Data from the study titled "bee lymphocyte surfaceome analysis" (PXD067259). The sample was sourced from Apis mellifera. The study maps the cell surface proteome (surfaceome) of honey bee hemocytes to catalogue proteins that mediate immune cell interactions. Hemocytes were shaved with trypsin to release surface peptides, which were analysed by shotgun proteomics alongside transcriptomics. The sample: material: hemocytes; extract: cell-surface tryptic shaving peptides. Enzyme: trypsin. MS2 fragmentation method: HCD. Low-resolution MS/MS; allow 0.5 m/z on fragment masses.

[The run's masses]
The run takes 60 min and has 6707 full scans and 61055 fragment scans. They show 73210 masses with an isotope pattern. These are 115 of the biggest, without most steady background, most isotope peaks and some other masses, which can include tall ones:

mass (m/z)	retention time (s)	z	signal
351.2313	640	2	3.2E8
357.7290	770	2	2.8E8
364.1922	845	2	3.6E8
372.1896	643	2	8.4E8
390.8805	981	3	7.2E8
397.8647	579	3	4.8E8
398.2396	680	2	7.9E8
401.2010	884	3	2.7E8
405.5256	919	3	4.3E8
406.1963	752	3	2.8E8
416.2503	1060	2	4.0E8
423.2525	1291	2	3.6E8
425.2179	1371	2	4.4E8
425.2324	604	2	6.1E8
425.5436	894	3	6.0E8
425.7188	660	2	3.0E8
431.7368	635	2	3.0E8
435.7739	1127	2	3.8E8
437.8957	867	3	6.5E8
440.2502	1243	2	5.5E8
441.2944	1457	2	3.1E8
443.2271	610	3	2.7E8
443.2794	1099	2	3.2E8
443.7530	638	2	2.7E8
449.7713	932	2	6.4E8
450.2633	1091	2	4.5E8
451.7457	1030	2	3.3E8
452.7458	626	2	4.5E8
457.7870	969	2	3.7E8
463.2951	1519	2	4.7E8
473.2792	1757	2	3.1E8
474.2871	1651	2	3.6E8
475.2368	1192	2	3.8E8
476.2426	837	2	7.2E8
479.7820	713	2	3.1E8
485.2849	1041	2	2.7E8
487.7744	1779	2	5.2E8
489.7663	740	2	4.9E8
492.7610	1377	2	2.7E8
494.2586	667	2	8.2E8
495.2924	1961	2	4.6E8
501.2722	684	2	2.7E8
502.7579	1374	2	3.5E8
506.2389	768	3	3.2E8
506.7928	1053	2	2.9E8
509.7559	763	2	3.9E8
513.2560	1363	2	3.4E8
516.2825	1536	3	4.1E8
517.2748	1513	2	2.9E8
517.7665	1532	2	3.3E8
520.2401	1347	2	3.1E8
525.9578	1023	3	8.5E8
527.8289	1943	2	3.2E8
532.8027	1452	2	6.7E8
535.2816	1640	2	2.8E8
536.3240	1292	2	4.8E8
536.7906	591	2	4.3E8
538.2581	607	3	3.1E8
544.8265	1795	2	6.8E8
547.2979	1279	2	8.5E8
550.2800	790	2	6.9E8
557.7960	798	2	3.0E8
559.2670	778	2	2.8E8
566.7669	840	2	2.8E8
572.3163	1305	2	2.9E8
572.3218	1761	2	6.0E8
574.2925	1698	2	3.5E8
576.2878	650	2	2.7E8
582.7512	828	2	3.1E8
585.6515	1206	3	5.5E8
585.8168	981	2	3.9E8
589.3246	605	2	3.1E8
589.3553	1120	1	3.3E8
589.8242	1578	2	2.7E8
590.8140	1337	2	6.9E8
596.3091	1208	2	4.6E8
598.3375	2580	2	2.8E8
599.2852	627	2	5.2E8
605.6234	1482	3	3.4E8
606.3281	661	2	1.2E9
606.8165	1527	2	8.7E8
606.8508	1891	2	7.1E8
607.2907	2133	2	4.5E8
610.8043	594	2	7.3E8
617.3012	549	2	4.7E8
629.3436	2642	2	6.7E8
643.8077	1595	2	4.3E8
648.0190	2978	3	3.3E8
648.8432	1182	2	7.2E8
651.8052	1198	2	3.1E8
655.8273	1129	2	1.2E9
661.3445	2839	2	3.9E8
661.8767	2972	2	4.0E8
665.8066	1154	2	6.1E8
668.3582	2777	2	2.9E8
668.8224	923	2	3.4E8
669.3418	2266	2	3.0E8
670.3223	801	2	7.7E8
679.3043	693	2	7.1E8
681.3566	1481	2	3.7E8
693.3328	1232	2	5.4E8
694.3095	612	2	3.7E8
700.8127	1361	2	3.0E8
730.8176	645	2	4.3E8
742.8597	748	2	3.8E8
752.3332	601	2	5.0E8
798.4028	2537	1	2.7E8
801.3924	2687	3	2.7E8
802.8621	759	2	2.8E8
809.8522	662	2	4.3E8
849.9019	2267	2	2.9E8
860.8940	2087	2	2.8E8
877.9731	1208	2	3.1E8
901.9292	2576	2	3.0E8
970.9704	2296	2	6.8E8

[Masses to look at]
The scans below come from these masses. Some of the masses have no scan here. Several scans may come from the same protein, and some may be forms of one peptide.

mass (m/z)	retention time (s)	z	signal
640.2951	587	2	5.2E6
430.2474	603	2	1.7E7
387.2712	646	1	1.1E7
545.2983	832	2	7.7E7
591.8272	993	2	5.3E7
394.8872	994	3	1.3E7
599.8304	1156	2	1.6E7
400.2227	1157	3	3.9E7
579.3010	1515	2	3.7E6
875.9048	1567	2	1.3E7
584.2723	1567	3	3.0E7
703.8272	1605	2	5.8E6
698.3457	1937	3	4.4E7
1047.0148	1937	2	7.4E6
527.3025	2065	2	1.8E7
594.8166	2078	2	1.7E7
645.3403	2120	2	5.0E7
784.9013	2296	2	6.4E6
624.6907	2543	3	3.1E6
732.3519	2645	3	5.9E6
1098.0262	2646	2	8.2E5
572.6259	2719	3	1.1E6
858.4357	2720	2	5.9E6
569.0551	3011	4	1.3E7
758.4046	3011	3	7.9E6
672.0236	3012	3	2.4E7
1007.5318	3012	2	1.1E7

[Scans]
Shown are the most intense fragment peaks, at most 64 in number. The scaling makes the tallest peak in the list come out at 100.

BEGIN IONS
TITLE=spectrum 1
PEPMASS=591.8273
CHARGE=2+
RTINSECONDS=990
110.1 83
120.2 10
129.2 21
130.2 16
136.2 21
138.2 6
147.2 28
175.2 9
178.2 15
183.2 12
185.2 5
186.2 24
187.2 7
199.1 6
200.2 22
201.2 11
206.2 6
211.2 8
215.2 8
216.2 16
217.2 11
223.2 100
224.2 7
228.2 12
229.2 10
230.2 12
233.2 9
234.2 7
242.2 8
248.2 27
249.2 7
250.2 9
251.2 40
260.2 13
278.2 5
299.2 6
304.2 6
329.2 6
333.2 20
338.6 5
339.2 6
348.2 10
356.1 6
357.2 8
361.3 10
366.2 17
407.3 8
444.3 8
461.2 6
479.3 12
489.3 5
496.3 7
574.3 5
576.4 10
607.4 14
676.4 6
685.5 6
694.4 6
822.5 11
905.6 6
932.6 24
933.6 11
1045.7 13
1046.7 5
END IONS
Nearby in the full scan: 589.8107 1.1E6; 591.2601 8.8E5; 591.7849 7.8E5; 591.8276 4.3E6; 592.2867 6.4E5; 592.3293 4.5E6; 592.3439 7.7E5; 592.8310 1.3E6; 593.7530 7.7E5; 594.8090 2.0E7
Hits:
* HIDLQSQLTK | 99%
From: Dolichyl-diphosphooligosaccharide--protein glycosyltransferase subunit 1 (Rpn1, A0A7M6UGK8)
Ion assignments: y1-18 (129.2) | y1 (147.2) | a2 (223.2) | y2-18 (230.2) | b2-18 (233.2) | y2 (248.2) | b2 (251.2) | b5^2+ (304.2) | b3-18 (348.2) | y3 (361.3) | b3 (366.2) | b4-18 (461.2) | b4 (479.3) | y4 (489.3) | y5 (576.4) | b5 (607.4) | b6-18 (676.4) | b6 (694.4) | b7 (822.5) | y8 (932.6) | y8 13C (933.6) | y9 (1045.7) | y9 13C (1046.7)

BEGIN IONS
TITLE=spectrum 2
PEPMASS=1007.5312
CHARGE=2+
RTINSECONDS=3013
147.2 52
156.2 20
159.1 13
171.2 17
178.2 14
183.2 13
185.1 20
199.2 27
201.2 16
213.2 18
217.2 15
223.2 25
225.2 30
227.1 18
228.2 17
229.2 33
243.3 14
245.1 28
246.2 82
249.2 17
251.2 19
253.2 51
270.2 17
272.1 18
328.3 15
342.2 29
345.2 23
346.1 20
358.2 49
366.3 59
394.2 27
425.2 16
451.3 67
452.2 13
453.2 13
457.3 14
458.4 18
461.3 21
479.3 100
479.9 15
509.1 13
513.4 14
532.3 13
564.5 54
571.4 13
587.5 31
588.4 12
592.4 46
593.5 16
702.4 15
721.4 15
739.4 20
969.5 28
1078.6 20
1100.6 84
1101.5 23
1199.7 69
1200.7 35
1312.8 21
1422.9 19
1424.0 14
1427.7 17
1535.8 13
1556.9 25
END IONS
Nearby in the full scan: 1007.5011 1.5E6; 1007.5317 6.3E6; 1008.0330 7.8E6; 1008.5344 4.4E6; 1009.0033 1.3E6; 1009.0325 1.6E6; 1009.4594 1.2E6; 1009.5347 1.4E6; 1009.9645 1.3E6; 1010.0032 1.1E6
Hits:
* LLDHIFDDMVIDELVVK | 99%
From: Dolichyl-diphosphooligosaccharide--protein glycosyltransferase subunit 1 (Rpn1, A0A7M6UGK8)
Ion assignments: y1 (147.2) | a2 (199.2) | b2 (227.1) | y2-17 (229.2) | y2 (246.2) | y3-17 (328.3) | b3 (342.2) | y3 (345.2) | a4 (451.3) | y4 (458.4) | b4-18 (461.3) | b4 (479.3) | a5 (564.5) | y5 (587.5) | y5 13C (588.4) | b5 (592.4) | b5 13C (593.5) | y6 (702.4) | b6-18 (721.4) | b6 (739.4) | b8 (969.5) | b9 (1100.6) | b9 13C (1101.5) | b10 (1199.7) | b10 13C (1200.7) | b11 (1312.8) | y12 (1422.9) | y12 13C (1424.0) | b12 (1427.7) | y13 (1535.8) | b13 (1556.9)

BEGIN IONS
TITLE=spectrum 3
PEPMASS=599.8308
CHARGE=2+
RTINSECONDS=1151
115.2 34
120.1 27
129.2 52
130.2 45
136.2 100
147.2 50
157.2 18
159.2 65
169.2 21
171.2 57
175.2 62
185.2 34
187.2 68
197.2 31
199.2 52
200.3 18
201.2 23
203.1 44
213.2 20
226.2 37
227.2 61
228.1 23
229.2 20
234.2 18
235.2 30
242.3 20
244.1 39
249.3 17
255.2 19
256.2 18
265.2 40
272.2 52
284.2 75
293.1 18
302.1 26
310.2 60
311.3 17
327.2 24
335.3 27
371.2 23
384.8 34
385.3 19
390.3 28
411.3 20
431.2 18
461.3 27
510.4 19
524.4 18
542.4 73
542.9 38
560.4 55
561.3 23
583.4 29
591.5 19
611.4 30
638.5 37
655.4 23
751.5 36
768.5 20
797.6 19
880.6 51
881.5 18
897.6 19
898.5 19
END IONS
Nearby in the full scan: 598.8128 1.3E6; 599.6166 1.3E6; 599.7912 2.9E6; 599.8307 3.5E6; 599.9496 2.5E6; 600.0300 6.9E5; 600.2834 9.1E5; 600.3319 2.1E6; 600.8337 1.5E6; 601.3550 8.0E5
Hits:
* DSVELNLRPR | 99%
From: Dolichyl-diphosphooligosaccharide--protein glycosyltransferase subunit 1 (Rpn1, A0A7M6UGK8)
Ion assignments: y1-18 (157.2) | y1 or a2 (175.2) | b2-18 (185.2) | b2 (203.1) | y2-17 (255.2) | y2 (272.2) | b3-18 (284.2) | b3 (302.1) | y6^2+ (384.8) | y3-17 (411.3) | b4 (431.2) | y4-17 (524.4) | y9^2+ (542.4) | y5 (655.4) | y6 (768.5) | y7 (897.6)

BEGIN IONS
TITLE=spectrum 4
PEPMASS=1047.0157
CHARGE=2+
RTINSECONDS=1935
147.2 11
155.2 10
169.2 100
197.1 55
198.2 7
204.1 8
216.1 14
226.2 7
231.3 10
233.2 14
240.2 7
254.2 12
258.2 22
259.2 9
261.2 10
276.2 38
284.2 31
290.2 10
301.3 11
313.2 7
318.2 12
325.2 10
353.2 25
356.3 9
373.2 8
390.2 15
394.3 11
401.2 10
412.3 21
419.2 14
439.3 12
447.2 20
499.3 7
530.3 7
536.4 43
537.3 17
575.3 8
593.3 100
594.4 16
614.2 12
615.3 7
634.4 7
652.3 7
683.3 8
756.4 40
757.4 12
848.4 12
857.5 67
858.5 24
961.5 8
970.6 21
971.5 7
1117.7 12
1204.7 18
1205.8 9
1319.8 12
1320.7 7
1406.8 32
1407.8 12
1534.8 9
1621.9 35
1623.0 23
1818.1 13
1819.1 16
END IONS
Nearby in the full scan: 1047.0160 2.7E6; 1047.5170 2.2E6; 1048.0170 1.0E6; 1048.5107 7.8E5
Hits:
* FKPVSQSDSFITYGPYEK | 99%
From: Dolichyl-diphosphooligosaccharide--protein glycosyltransferase subunit 1 (Rpn1, A0A7M6UGK8)
Ion assignments: y1 (147.2) | b2-18 or y2-18 (258.2) | y2 or b2 (276.2) | b3-17 (356.3) | b3 (373.2) | y3 (439.3) | y4 (536.4) | y4 13C (537.3) | y5-18 (575.3) | y5 (593.3) | y5 13C (594.4) | y6 (756.4) | y7 (857.5) | y7 13C (858.5) | y8 (970.6) | y8 13C (971.5) | y9 (1117.7) | y10 (1204.7) | y10 13C (1205.8) | y11 or b12-18 (1319.8) | y12 (1406.8) | y12 13C (1407.8) | y13 (1534.8) | y14 (1621.9) | y14 13C (1623.0) | b16 or y16 (1818.1)

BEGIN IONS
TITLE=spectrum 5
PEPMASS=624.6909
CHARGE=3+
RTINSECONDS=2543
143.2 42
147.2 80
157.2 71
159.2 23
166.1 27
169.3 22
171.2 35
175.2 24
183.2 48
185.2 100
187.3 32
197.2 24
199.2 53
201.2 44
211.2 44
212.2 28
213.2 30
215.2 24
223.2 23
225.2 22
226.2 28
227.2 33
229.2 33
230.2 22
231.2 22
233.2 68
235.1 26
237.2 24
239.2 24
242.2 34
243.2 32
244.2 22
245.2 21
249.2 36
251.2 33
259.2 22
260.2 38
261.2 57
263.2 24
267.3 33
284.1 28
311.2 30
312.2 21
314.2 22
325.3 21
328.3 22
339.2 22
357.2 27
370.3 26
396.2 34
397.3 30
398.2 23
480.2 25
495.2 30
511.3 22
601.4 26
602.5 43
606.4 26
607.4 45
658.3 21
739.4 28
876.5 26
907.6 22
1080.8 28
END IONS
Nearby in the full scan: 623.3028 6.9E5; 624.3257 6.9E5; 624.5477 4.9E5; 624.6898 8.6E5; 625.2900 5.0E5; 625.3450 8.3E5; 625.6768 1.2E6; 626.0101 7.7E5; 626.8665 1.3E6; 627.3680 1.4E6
Hits:
* IAVEEHIDLLHTGALLK | 99%
From: Dolichyl-diphosphooligosaccharide--protein glycosyltransferase subunit 1 (Rpn1, A0A7M6UGK8)
Ion assignments: y1 (147.2) | a2 (157.2) | b2 (185.2) | y3^2+ (187.3) | y2-18 (242.2) | y5^2+ (251.2) | y2 (260.2) | b3 (284.1) | y7^2+ (370.3) | b9^2+ (511.3) | y6 (602.5) | y7 (739.4) | b8 (907.6) | y10 (1080.8)

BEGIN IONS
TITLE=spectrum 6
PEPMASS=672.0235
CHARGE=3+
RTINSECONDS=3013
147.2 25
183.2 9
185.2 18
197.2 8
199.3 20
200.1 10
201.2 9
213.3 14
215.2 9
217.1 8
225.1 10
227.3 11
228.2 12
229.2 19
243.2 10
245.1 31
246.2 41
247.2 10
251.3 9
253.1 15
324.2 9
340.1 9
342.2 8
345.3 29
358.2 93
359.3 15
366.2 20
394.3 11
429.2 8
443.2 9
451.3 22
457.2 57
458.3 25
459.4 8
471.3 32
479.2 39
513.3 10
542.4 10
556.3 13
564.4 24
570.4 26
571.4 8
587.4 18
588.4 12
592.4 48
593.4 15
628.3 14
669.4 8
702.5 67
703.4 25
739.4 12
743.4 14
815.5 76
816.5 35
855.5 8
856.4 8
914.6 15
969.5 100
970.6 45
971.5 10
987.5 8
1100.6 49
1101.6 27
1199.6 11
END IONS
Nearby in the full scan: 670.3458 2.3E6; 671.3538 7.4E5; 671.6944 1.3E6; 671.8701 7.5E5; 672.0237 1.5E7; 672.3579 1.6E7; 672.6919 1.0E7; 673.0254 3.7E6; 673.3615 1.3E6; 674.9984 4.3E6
The same neutral mass as scan 2, in a different charge state and at about the same time. The peaks in common include scan 2's b8, b9, b10, y1, y2, y3, y5 and y6.
Hits:
* LLDHIFDDMVIDELVVK | 99%
From: Dolichyl-diphosphooligosaccharide--protein glycosyltransferase subunit 1 (Rpn1, A0A7M6UGK8)
Ion assignments: y1 (147.2) | a2 (199.3) | b2 (227.3) | y2-18 (228.2) | y2 (246.2) | b3-18 (324.2) | b3 (342.2) | y3 (345.3) | b4 (479.2) | a5 (564.4) | y5-17 (570.4) | y5-17 13C (571.4) | y5 (587.4) | b5 (592.4) | b5 13C (593.4) | y6 (702.5) | y6 13C (703.4) | b6 (739.4) | y7 (815.5) | y7 13C (816.5) | y8 (914.6) | b8 (969.5) | b8 13C (970.6) | b9 (1100.6) | b9 13C (1101.6) | b10 (1199.6)

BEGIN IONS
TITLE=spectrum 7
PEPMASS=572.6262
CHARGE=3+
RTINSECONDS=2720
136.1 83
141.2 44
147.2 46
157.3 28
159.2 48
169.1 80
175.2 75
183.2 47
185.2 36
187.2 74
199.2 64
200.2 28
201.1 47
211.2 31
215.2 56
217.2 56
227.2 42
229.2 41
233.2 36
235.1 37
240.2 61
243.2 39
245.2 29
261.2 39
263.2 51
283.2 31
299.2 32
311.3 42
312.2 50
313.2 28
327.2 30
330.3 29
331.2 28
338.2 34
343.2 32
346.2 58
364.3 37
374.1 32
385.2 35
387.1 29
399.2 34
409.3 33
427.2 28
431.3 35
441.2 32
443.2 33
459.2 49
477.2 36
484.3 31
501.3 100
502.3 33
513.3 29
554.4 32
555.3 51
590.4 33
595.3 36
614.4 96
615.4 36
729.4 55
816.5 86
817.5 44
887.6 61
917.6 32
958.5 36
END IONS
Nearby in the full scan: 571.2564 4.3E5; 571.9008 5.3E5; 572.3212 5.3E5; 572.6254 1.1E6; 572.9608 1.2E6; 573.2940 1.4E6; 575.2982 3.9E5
Hits:
* FDTILPAAASDIYYR | 99%
From: Dolichyl-diphosphooligosaccharide--protein glycosyltransferase subunit 1 (Rpn1, A0A7M6UGK8)
Ion assignments: immonium Y (136.1) | y1-18 (157.3) | y1 (175.2) | a2 (235.1) | b2-18 (245.2) | b2 (263.2) | y2 (338.2) | b3 (364.3) | b4 (477.2) | y3 (501.3) | y3 13C (502.3) | b5 (590.4) | y4 (614.4) | y4 13C (615.4) | y5 (729.4) | y6 (816.5) | y6 13C (817.5) | y7 (887.6) | y8 (958.5)

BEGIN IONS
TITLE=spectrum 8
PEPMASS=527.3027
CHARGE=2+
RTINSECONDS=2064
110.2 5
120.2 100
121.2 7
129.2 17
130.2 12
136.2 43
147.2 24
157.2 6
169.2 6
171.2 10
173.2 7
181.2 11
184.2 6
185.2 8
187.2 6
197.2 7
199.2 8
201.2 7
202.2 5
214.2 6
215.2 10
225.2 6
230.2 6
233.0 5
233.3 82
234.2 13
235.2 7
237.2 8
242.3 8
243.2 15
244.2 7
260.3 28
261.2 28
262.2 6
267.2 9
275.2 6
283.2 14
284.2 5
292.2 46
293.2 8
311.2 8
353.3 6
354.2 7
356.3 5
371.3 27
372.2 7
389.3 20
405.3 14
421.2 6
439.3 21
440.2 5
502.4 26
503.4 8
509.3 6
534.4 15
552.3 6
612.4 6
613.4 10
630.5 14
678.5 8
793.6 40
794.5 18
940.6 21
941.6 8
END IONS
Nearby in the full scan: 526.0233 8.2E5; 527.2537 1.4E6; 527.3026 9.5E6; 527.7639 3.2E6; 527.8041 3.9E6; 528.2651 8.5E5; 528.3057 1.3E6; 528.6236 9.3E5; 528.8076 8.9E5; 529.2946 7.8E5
Hits:
* IFYQIELK | 99%
From: Dolichyl-diphosphooligosaccharide--protein glycosyltransferase subunit 1 (Rpn1, A0A7M6UGK8)
Ion assignments: immonium F (120.2) | y1-18 (129.2) | immonium Y (136.2) | y1 (147.2) | a2 (233.3) | y2-18 (242.3) | b2-18 or y2-17 (243.2) | y2 (260.3) | b2 (261.2) | y3-18 (371.3) | y3 (389.3) | y4 (502.4) | y4 13C (503.4) | b4-18 (534.4) | b4 (552.3) | y5-18 (612.4) | y5-17 (613.4) | y5 (630.5) | y6 (793.6) | b6 (794.5) | y7 (940.6) | y7 13C (941.6)

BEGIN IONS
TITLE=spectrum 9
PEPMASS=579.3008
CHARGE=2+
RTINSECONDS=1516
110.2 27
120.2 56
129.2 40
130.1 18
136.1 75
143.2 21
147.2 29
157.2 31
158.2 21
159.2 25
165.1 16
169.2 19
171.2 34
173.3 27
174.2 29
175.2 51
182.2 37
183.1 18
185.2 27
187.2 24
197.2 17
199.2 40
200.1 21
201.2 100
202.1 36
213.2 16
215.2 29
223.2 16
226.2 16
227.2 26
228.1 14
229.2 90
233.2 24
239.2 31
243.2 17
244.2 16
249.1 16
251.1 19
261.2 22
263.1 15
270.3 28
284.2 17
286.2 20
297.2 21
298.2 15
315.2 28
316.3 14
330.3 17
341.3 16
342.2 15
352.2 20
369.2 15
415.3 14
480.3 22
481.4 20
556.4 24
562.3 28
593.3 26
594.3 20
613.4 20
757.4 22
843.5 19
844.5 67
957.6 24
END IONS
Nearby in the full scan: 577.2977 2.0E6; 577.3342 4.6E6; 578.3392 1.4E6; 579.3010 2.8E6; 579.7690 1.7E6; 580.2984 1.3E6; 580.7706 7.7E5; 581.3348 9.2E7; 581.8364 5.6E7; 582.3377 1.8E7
Hits:
* NSLSYIAAYR | 95%
From: Dolichyl-diphosphooligosaccharide--protein glycosyltransferase subunit 1 (Rpn1, A0A7M6UGK8)
Ion assignments: immonium Y (136.1) | y1-18 (157.2) | a2 (174.2) | y1 (175.2) | b2-17 (185.2) | b3-18 or y5^2+ (297.2) | b3 (315.2) | y4 (480.3) | y5 (593.3) | y7 (843.5)

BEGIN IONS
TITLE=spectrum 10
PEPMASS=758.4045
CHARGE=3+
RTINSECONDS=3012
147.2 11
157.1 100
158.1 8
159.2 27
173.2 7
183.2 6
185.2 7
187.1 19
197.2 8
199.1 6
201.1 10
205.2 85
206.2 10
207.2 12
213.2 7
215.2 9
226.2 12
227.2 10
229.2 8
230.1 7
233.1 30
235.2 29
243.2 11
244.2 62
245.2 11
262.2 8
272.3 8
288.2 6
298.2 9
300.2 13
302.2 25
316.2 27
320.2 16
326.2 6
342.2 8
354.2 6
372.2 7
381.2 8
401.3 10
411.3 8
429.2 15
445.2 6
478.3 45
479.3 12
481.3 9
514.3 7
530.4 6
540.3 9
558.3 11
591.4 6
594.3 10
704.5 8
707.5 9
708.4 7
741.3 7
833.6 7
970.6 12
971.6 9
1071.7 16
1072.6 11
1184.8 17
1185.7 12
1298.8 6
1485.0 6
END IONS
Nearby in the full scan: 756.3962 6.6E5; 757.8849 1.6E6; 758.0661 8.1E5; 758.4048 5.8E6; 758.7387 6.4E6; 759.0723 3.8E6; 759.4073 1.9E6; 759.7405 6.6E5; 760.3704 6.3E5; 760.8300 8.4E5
Hits:
* TMSVEIEWILTHELIPHPK | 99%
From: Dolichyl-diphosphooligosaccharide--protein glycosyltransferase subunit 1 (Rpn1, A0A7M6UGK8)
Ion assignments: y1 (147.2) | immonium W (159.2) | a2 (205.2) | b2-18 (215.2) | y2-18 (226.2) | b2 (233.1) | y2 (244.2) | b3-18 (302.2) | b3 (320.2) | y3 (381.2) | b4-18 (401.3) | y4 (478.3) | y4 13C (479.3) | b5-18 (530.4) | y5 (591.4) | y6 (704.5) | y7 (833.6) | y8 (970.6) | y8 13C (971.6) | y9 (1071.7) | y9 13C (1072.6) | y10 (1184.8) | y10 13C (1185.7)

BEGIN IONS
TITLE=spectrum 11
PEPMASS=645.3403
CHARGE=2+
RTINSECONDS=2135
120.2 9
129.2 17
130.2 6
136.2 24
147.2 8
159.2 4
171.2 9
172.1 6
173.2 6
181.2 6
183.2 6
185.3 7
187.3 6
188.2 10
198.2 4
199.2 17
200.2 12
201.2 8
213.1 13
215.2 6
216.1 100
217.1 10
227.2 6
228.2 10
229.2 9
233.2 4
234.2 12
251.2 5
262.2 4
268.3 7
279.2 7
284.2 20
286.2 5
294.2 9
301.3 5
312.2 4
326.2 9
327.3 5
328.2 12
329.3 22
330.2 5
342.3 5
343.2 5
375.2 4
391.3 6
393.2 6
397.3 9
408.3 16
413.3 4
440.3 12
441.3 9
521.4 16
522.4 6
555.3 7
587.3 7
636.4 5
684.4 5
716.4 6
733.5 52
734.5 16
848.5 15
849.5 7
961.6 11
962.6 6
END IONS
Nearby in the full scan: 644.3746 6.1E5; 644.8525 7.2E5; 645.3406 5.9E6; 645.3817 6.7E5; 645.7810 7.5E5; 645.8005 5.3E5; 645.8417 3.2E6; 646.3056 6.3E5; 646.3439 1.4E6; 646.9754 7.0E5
Hits:
* TNIIDPDLNFK | 99%
From: Dolichyl-diphosphooligosaccharide--protein glycosyltransferase subunit 1 (Rpn1, A0A7M6UGK8)
Ion assignments: immonium F (120.2) | y1-18 (129.2) | y1 (147.2) | a2 (188.2) | b2-18 (198.2) | b2-17 (199.2) | b2 (216.1) | y2 (294.2) | a3 (301.3) | b3-17 (312.2) | b3 (329.3) | y3-17 (391.3) | y3 (408.3) | y4 (521.4) | y4 13C (522.4) | y6-17 (716.4) | y6 (733.5) | y6 13C (734.5) | y7 (848.5) | y7 13C (849.5) | y8 (961.6) | y8 13C (962.6)

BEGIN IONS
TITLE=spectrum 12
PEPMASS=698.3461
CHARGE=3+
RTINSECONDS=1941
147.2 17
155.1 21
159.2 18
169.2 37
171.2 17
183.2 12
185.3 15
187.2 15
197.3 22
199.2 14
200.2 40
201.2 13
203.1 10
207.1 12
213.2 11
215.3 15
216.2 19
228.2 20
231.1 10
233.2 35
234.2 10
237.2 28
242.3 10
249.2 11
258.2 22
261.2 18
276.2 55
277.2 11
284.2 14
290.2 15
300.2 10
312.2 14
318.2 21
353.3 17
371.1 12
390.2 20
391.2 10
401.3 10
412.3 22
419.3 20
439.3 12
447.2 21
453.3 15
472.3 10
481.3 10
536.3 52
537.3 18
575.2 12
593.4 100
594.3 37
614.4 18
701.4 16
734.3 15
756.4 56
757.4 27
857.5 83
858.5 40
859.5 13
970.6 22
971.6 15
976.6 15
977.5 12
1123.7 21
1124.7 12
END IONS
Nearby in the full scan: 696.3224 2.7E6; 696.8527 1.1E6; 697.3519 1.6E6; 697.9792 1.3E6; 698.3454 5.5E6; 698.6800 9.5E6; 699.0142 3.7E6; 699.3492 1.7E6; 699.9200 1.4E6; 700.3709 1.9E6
The same neutral mass as scan 4, at another charge and at about the same time. The peaks in common include scan 4's y1, y3, y4, y5, y6, y7 and y8.
Hits:
* FKPVSQSDSFITYGPYEK | 99%
From: Dolichyl-diphosphooligosaccharide--protein glycosyltransferase subunit 1 (Rpn1, A0A7M6UGK8)
Ion assignments: y1 (147.2) | b3^2+ (187.2) | b2-18 or y2-18 (258.2) | y2 or b2 (276.2) | y3 (439.3) | b4 (472.3) | y4 (536.3) | y4 13C (537.3) | y5 (593.4) | y5 13C (594.3) | y6 (756.4) | y7 (857.5) | y7 13C (858.5) | y8 (970.6) | y8 13C (971.6) | b9 (976.6) | b10 (1123.7) | b10 13C (1124.7)

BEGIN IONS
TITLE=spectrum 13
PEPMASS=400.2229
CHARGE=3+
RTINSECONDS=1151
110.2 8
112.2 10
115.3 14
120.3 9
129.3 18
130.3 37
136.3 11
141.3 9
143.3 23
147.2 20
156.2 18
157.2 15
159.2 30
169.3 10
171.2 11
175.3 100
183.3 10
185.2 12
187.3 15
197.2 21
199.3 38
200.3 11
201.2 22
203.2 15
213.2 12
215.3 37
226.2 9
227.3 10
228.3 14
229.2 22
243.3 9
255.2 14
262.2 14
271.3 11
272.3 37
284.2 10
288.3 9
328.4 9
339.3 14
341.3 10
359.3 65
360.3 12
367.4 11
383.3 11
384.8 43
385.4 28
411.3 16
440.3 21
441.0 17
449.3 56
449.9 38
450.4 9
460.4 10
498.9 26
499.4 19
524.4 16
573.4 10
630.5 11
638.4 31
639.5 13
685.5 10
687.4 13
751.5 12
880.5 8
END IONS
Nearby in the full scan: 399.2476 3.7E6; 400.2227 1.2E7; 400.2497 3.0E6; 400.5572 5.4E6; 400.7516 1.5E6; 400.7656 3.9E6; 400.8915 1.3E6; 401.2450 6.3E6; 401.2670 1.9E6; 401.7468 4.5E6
Same neutral mass as scan 3, in a different charge state and at about the same time. The peaks in common include scan 3's b2, y2 and y6^2+.
Hits:
* DSVELNLRPR | 99%
From: Dolichyl-diphosphooligosaccharide--protein glycosyltransferase subunit 1 (Rpn1, A0A7M6UGK8)
Ion assignments: y1 (175.3) | b2 (203.2) | y4^2+ (271.3) | y2 (272.3) | y5^2+ (328.4) | y6^2+ (384.8) | y7^2+ (449.3) | y8^2+ (498.9)

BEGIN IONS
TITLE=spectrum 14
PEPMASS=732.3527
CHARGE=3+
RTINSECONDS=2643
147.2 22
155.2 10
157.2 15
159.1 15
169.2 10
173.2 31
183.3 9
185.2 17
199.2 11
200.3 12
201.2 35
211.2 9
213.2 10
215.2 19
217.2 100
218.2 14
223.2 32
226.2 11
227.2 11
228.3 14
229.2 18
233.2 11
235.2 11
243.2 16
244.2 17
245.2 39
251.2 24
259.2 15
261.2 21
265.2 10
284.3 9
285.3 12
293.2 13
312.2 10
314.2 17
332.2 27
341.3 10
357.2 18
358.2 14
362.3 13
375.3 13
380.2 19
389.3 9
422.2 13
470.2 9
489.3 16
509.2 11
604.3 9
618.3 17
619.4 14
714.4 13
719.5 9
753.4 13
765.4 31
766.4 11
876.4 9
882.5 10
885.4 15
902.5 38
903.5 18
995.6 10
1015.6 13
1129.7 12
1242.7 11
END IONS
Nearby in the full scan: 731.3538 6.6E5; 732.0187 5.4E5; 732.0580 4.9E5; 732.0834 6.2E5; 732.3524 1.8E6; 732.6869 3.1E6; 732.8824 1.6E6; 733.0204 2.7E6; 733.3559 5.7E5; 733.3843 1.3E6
Hits:
* LSPFSYEELNIHFENNNK | 99%
From: Dolichyl-diphosphooligosaccharide--protein glycosyltransferase subunit 1 (Rpn1, A0A7M6UGK8)
Ion assignments: y1 (147.2) | a2 (173.2) | b2 (201.2) | b4^2+ (223.2) | y2-18 (243.2) | y2-17 (244.2) | y4^2+ (245.2) | y2 (261.2) | y3-18 (357.2) | y3 (375.3) | y4 (489.3) | y5 (618.3) | y6 (765.4) | y6 13C (766.4) | y7-17 (885.4) | y7 (902.5) | y7 13C (903.5) | y8 (1015.6) | y9 (1129.7) | y10 (1242.7)

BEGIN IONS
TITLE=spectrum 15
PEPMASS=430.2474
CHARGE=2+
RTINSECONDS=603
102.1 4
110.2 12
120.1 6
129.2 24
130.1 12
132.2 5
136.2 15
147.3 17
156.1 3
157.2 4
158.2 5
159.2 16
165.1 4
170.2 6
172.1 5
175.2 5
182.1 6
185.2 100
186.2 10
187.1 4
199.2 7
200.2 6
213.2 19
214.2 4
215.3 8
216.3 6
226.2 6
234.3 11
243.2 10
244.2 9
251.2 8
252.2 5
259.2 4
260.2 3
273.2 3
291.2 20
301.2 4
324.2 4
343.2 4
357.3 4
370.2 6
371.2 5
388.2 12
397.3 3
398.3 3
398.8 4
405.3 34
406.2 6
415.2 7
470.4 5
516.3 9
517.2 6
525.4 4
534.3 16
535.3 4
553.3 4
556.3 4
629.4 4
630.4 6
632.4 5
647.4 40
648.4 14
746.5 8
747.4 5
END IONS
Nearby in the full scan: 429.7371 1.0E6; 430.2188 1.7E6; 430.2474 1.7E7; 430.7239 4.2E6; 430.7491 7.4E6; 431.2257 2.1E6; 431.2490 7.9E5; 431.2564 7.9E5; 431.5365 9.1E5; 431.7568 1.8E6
Hits:
* LVLENGSK | 99%
From: Dolichyl-diphosphooligosaccharide--protein glycosyltransferase subunit 1 (Rpn1, A0A7M6UGK8)
Ion assignments: y1-18 (129.2) | y1 (147.3) | a2 (185.2) | b2 (213.2) | y2 (234.3) | y3-18 (273.2) | y3 (291.2) | y4-17 (388.2) | y4 (405.3) | y4 13C (406.2) | y5-18 (516.3) | y5 (534.3) | y5 13C (535.3) | y6-18 (629.4) | y6-17 (630.4) | y6 (647.4) | y6 13C (648.4) | y7 (746.5) | y7 13C (747.4)

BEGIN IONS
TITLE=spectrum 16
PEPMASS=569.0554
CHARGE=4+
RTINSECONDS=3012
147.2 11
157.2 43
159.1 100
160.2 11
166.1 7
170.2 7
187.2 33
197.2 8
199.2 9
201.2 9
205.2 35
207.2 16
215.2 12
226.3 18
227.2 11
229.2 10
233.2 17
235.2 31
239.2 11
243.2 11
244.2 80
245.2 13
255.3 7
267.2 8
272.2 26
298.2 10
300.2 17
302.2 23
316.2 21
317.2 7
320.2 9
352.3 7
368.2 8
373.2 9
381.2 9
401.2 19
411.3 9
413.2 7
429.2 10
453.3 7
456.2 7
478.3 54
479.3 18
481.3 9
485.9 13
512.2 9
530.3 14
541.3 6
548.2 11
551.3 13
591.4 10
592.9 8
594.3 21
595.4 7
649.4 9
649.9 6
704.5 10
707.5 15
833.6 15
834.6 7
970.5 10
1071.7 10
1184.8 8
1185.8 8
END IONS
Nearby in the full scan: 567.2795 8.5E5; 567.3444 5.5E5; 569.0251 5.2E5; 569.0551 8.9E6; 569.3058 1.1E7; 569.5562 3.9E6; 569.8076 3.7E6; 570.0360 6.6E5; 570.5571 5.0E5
The same neutral mass as scan 10, at another charge and at about the same time. Shared peaks include that scan's y3, y4, y5, y6, y7, y8, y9 and y10.
Hits:
* TMSVEIEWILTHELIPHPK | 99%
From: Dolichyl-diphosphooligosaccharide--protein glycosyltransferase subunit 1 (Rpn1, A0A7M6UGK8)
Ion assignments: y1 (147.2) | immonium W (159.1) | a2 (205.2) | b2-18 (215.2) | y2-18 (226.3) | b2 (233.2) | y2 (244.2) | b3-18 (302.2) | b3 (320.2) | y3 (381.2) | b4-18 (401.2) | y4 (478.3) | y4 13C (479.3) | y8^2+ (485.9) | b5-18 (530.3) | b5 (548.2) | y5 (591.4) | y10^2+ or b10-18^2+ (592.9) | y11^2+ (649.4) | y6 (704.5) | y7 (833.6) | y7 13C (834.6) | y8 (970.5) | y9 (1071.7) | y10 (1184.8)

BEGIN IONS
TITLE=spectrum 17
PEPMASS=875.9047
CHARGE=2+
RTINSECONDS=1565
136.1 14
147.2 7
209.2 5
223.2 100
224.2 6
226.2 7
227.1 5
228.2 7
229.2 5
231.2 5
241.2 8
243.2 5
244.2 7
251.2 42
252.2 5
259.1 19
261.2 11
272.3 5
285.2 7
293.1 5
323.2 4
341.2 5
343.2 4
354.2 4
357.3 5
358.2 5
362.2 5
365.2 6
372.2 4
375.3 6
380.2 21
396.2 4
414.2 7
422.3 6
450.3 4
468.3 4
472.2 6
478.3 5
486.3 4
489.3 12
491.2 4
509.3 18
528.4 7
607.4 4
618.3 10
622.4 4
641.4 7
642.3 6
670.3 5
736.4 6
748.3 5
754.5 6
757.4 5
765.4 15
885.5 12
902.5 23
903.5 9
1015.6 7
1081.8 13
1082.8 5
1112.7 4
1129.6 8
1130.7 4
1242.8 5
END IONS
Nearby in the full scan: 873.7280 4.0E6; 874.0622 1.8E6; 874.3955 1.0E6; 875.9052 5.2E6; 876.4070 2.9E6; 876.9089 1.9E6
Compared with scan 14, this peptide measures about 444.24 Da lighter. The peaks in common include that scan's y3, y4, y5, y6, y7, y8, y9 and y10.
Hits:
* SYEELNIHFENNNK | 99%
From: Dolichyl-diphosphooligosaccharide--protein glycosyltransferase subunit 1 (Rpn1, A0A7M6UGK8)
Ion assignments: immonium Y (136.1) | y1 (147.2) | a2 (223.2) | y2-18 (243.2) | y2-17 (244.2) | b2 (251.2) | y2 (261.2) | y3-18 (357.3) | y3-17 (358.2) | b3-18 (362.2) | y3 (375.3) | b3 (380.2) | y4-17 (472.2) | y4 (489.3) | b4-18 (491.2) | b4 (509.3) | y5 (618.3) | b5 (622.4) | b6 (736.4) | y6-17 (748.3) | y6 (765.4) | y7-17 (885.5) | y7 (902.5) | y7 13C (903.5) | y8 (1015.6) | y9-17 (1112.7) | y9 (1129.6) | y9 13C (1130.7) | y10 (1242.8)

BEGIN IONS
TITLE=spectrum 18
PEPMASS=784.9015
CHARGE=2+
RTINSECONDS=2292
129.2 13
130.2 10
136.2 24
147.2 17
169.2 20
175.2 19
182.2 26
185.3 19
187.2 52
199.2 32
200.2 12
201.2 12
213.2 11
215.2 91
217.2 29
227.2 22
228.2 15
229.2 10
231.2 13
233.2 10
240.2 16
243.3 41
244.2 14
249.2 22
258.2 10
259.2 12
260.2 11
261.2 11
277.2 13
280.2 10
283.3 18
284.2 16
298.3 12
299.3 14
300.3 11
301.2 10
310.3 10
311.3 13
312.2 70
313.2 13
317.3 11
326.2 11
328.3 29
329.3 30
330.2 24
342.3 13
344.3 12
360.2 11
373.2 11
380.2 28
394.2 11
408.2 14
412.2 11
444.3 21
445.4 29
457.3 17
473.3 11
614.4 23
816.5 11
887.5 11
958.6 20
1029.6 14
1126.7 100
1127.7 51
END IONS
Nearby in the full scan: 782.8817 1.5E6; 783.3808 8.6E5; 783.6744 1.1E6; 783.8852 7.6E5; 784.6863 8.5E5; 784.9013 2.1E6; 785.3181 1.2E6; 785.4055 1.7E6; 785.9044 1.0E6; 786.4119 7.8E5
Against scan 7, the neutral mass is about 147.07 Da lighter. Shared peaks include scan 7's y1, y4, y6, y7 and y8. Shifted by that mass: scan 7's b3 to 217.2 (b2 here), b4 to 330.2 (b3 here).
Hits:
* DTILPAAASDIYYR | 99%
From: Dolichyl-diphosphooligosaccharide--protein glycosyltransferase subunit 1 (Rpn1, A0A7M6UGK8)
Ion assignments: immonium Y (136.2) | y1 (175.2) | b2-18 (199.2) | b2 (217.2) | b3-18 (312.2) | b3 (330.2) | y7^2+ (444.3) | y4 (614.4) | y6 (816.5) | y7 (887.5) | y8 (958.6) | y9 (1029.6) | y10 (1126.7) | y10 13C (1127.7)

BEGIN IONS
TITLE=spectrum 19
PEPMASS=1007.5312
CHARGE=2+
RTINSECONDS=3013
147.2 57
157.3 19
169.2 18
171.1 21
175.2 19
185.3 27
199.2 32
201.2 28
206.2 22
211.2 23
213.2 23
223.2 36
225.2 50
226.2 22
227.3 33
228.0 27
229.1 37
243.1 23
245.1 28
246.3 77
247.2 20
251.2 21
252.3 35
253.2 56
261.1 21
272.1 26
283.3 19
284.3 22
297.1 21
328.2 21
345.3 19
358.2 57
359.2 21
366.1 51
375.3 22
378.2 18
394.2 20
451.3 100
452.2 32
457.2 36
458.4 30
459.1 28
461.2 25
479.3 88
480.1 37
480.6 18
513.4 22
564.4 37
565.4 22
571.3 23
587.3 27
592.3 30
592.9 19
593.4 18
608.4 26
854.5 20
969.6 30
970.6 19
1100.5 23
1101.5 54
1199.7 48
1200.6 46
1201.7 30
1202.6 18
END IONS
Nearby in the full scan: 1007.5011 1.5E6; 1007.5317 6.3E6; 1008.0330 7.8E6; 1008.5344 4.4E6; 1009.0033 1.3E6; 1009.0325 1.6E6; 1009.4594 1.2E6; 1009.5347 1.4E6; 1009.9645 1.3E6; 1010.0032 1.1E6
The same precursor as scan 2 and at about the same time. Shared peaks include that scan's b4, b5, b8, b9, b10, y1, y2 and y3.
Hits:
* LLDHIFDDMVIDELVVK | 99%
From: Dolichyl-diphosphooligosaccharide--protein glycosyltransferase subunit 1 (Rpn1, A0A7M6UGK8)
Ion assignments: y1 (147.2) | a2 (199.2) | b2 (227.3) | y2 (246.3) | y3 (345.3) | b4 (479.3) | b5 (592.3) | b7 (854.5) | b8 (969.6) | b8 13C (970.6) | b9 (1100.5) | b10 (1199.7) | b10 13C (1200.6)

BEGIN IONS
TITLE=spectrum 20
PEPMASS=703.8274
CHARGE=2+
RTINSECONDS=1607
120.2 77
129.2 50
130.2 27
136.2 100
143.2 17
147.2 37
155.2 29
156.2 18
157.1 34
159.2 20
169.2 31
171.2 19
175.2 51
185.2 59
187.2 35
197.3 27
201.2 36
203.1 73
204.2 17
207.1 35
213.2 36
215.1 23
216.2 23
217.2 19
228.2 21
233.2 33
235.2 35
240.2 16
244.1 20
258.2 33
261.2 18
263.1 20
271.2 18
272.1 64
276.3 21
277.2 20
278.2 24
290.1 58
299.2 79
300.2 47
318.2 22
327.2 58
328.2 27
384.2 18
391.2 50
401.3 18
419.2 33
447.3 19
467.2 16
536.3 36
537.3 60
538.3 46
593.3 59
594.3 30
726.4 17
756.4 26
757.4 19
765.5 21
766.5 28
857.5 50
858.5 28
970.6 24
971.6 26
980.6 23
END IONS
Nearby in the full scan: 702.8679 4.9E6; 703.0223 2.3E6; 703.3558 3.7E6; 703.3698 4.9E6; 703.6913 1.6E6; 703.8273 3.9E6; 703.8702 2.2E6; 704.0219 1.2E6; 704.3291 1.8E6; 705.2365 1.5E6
Against scan 12, the neutral mass is about 686.38 Da lighter. Recurring here: scan 12's y1, y4, y5, y6, y7 and y8. Shifted by that mass: scan 12's b9 to 290.1 (b3 here).
Hits:
* SDSFITYGPYEK | 99%
From: Dolichyl-diphosphooligosaccharide--protein glycosyltransferase subunit 1 (Rpn1, A0A7M6UGK8)
Ion assignments: immonium F (120.2) | y1-18 (129.2) | immonium Y (136.2) | y1 (147.2) | a2 (175.2) | b2 (203.1) | b3-18 (272.1) | y2 (276.3) | b3 (290.1) | b4-18 (419.2) | y4 (536.3) | y5 (593.3) | y5 13C (594.3) | y6 (756.4) | y7 (857.5) | y7 13C (858.5) | y8 (970.6)

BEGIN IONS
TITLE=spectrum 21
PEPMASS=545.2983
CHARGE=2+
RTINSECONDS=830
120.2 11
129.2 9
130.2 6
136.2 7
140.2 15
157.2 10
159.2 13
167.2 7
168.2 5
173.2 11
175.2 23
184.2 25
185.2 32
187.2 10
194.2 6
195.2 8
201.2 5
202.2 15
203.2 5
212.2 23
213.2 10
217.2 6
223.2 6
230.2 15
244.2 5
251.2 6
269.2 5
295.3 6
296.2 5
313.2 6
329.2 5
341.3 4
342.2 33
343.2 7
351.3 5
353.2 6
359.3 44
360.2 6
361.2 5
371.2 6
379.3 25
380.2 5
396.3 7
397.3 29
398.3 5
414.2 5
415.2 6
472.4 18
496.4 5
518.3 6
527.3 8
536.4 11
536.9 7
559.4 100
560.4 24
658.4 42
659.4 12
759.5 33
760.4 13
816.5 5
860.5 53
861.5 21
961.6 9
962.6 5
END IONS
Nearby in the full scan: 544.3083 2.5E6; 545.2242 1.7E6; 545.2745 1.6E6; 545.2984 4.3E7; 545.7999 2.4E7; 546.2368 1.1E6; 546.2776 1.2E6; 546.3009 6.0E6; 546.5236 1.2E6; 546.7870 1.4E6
Hits:
* QTTTVSLPSR | 99%
From: Dolichyl-diphosphooligosaccharide--protein glycosyltransferase subunit 1 (Rpn1, A0A7M6UGK8)
Ion assignments: y1-18 (157.2) | y1 (175.2) | a2 (202.2) | b2-18 (212.2) | b2 (230.2) | y2-18 (244.2) | b3-18 (313.2) | y3-18 (341.3) | y3-17 (342.2) | y3 (359.3) | y3 13C (360.2) | b4-18 (414.2) | b4-17 (415.2) | y4 (472.4) | parent-18^2+ (536.4) | y5 (559.4) | y5 13C (560.4) | y6 (658.4) | y6 13C (659.4) | y7 (759.5) | y7 13C (760.4) | y8 (860.5) | y8 13C (861.5) | y9 (961.6) | y9 13C (962.6)

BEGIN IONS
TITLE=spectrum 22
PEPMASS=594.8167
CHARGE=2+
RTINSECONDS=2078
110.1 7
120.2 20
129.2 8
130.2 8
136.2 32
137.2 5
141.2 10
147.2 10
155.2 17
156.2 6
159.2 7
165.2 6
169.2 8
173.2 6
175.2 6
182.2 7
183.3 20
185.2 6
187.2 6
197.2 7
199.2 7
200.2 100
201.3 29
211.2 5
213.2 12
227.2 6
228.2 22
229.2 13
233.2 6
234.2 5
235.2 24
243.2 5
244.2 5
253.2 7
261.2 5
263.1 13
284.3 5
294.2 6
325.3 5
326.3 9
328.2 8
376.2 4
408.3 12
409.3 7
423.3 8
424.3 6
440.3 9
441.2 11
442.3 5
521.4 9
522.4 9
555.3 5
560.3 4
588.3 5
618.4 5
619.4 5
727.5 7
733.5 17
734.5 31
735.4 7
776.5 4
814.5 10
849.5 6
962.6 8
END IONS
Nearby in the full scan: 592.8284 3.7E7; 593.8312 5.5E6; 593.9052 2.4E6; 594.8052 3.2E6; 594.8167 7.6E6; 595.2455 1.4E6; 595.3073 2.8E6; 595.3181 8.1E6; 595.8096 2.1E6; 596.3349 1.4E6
Compared with scan 11, this peptide measures about 101.05 Da lighter. Shared peaks include scan 11's y1, y2, y3, y4 and y6. Moved by the same mass: that scan's b3 to 228.2 (b2 here).
Hits:
* NIIDPDLNFK | 99%
From: Dolichyl-diphosphooligosaccharide--protein glycosyltransferase subunit 1 (Rpn1, A0A7M6UGK8)
Ion assignments: immonium F (120.2) | y1-18 (129.2) | y1 (147.2) | a2 (200.2) | b2-17 (211.2) | b2 (228.2) | y2 (294.2) | y3 (408.3) | y4 (521.4) | y5-18 (618.4) | y6 (733.5)

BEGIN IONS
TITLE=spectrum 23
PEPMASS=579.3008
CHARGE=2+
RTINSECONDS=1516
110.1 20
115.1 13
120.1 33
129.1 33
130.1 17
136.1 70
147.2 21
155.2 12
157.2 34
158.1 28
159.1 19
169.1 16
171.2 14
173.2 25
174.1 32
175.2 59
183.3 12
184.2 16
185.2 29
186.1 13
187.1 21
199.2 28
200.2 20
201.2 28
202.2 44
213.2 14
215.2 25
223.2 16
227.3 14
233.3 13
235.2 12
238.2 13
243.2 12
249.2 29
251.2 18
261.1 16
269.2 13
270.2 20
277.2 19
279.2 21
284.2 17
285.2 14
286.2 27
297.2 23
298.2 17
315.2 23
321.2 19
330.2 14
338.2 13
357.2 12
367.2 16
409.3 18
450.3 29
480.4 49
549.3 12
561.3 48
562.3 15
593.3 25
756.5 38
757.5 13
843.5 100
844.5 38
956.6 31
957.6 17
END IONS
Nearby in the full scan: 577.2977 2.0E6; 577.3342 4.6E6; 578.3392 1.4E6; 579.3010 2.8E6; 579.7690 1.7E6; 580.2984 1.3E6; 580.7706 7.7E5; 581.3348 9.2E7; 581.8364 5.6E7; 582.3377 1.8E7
Same precursor as scan 9 and at about the same time. The peaks in common include scan 9's b3, y1, y4, y5 and y7.
Hits:
* NSLSYIAAYR | 99%
From: Dolichyl-diphosphooligosaccharide--protein glycosyltransferase subunit 1 (Rpn1, A0A7M6UGK8)
Ion assignments: immonium Y (136.1) | y1-18 (157.2) | a2 (174.1) | y1 (175.2) | b2-18 (184.2) | b2-17 (185.2) | b2 (202.2) | b3-18 (297.2) | b3 (315.2) | y2-17 (321.2) | y2 (338.2) | y3 (409.3) | y4 (480.4) | y5 (593.3) | y6 (756.5) | y6 13C (757.5) | y7 (843.5) | y7 13C (844.5) | y8 (956.6) | y8 13C (957.6)

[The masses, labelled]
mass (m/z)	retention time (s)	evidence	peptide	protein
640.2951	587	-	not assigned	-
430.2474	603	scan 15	LVLENGSK	Rpn1
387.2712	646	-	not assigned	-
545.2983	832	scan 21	QTTTVSLPSR	Rpn1
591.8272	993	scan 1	HIDLQSQLTK	Rpn1
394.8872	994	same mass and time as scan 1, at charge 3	HIDLQSQLTK	Rpn1
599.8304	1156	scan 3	DSVELNLRPR	Rpn1
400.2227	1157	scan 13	DSVELNLRPR	Rpn1
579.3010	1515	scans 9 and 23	NSLSYIAAYR	Rpn1
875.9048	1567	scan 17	SYEELNIHFENNNK	Rpn1
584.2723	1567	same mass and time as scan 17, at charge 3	SYEELNIHFENNNK	Rpn1
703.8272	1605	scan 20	SDSFITYGPYEK	Rpn1
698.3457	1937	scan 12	FKPVSQSDSFITYGPYEK	Rpn1
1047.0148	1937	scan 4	FKPVSQSDSFITYGPYEK	Rpn1
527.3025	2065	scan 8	IFYQIELK	Rpn1
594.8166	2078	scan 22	NIIDPDLNFK	Rpn1
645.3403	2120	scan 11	TNIIDPDLNFK	Rpn1
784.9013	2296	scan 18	DTILPAAASDIYYR	Rpn1
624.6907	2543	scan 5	IAVEEHIDLLHTGALLK	Rpn1
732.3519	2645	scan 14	LSPFSYEELNIHFENNNK	Rpn1
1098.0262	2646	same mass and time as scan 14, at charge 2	LSPFSYEELNIHFENNNK	Rpn1
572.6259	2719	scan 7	FDTILPAAASDIYYR	Rpn1
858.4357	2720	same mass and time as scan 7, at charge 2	FDTILPAAASDIYYR	Rpn1
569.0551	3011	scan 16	TMSVEIEWILTHELIPHPK	Rpn1
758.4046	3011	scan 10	TMSVEIEWILTHELIPHPK	Rpn1
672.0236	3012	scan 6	LLDHIFDDMVIDELVVK	Rpn1
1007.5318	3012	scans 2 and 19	LLDHIFDDMVIDELVVK	Rpn1

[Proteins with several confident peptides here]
- Scans 1, 2, 3, 4, 5, 6, 7, 8, 9, 10, 11, 12, 13, 14, 15, 16, 17, 18, 19, 20, 21, 22 and 23: 17 peptides of Dolichyl-diphosphooligosaccharide--protein glycosyltransferase subunit 1 (Rpn1, A0A7M6UGK8). These scans cover residues 27-37, 42-51, 56-63, 80-89, 110-117, 125-143, 170-179, 187-222, 241-257, 279-293, 309-318 and 354-370 of its 608 residues.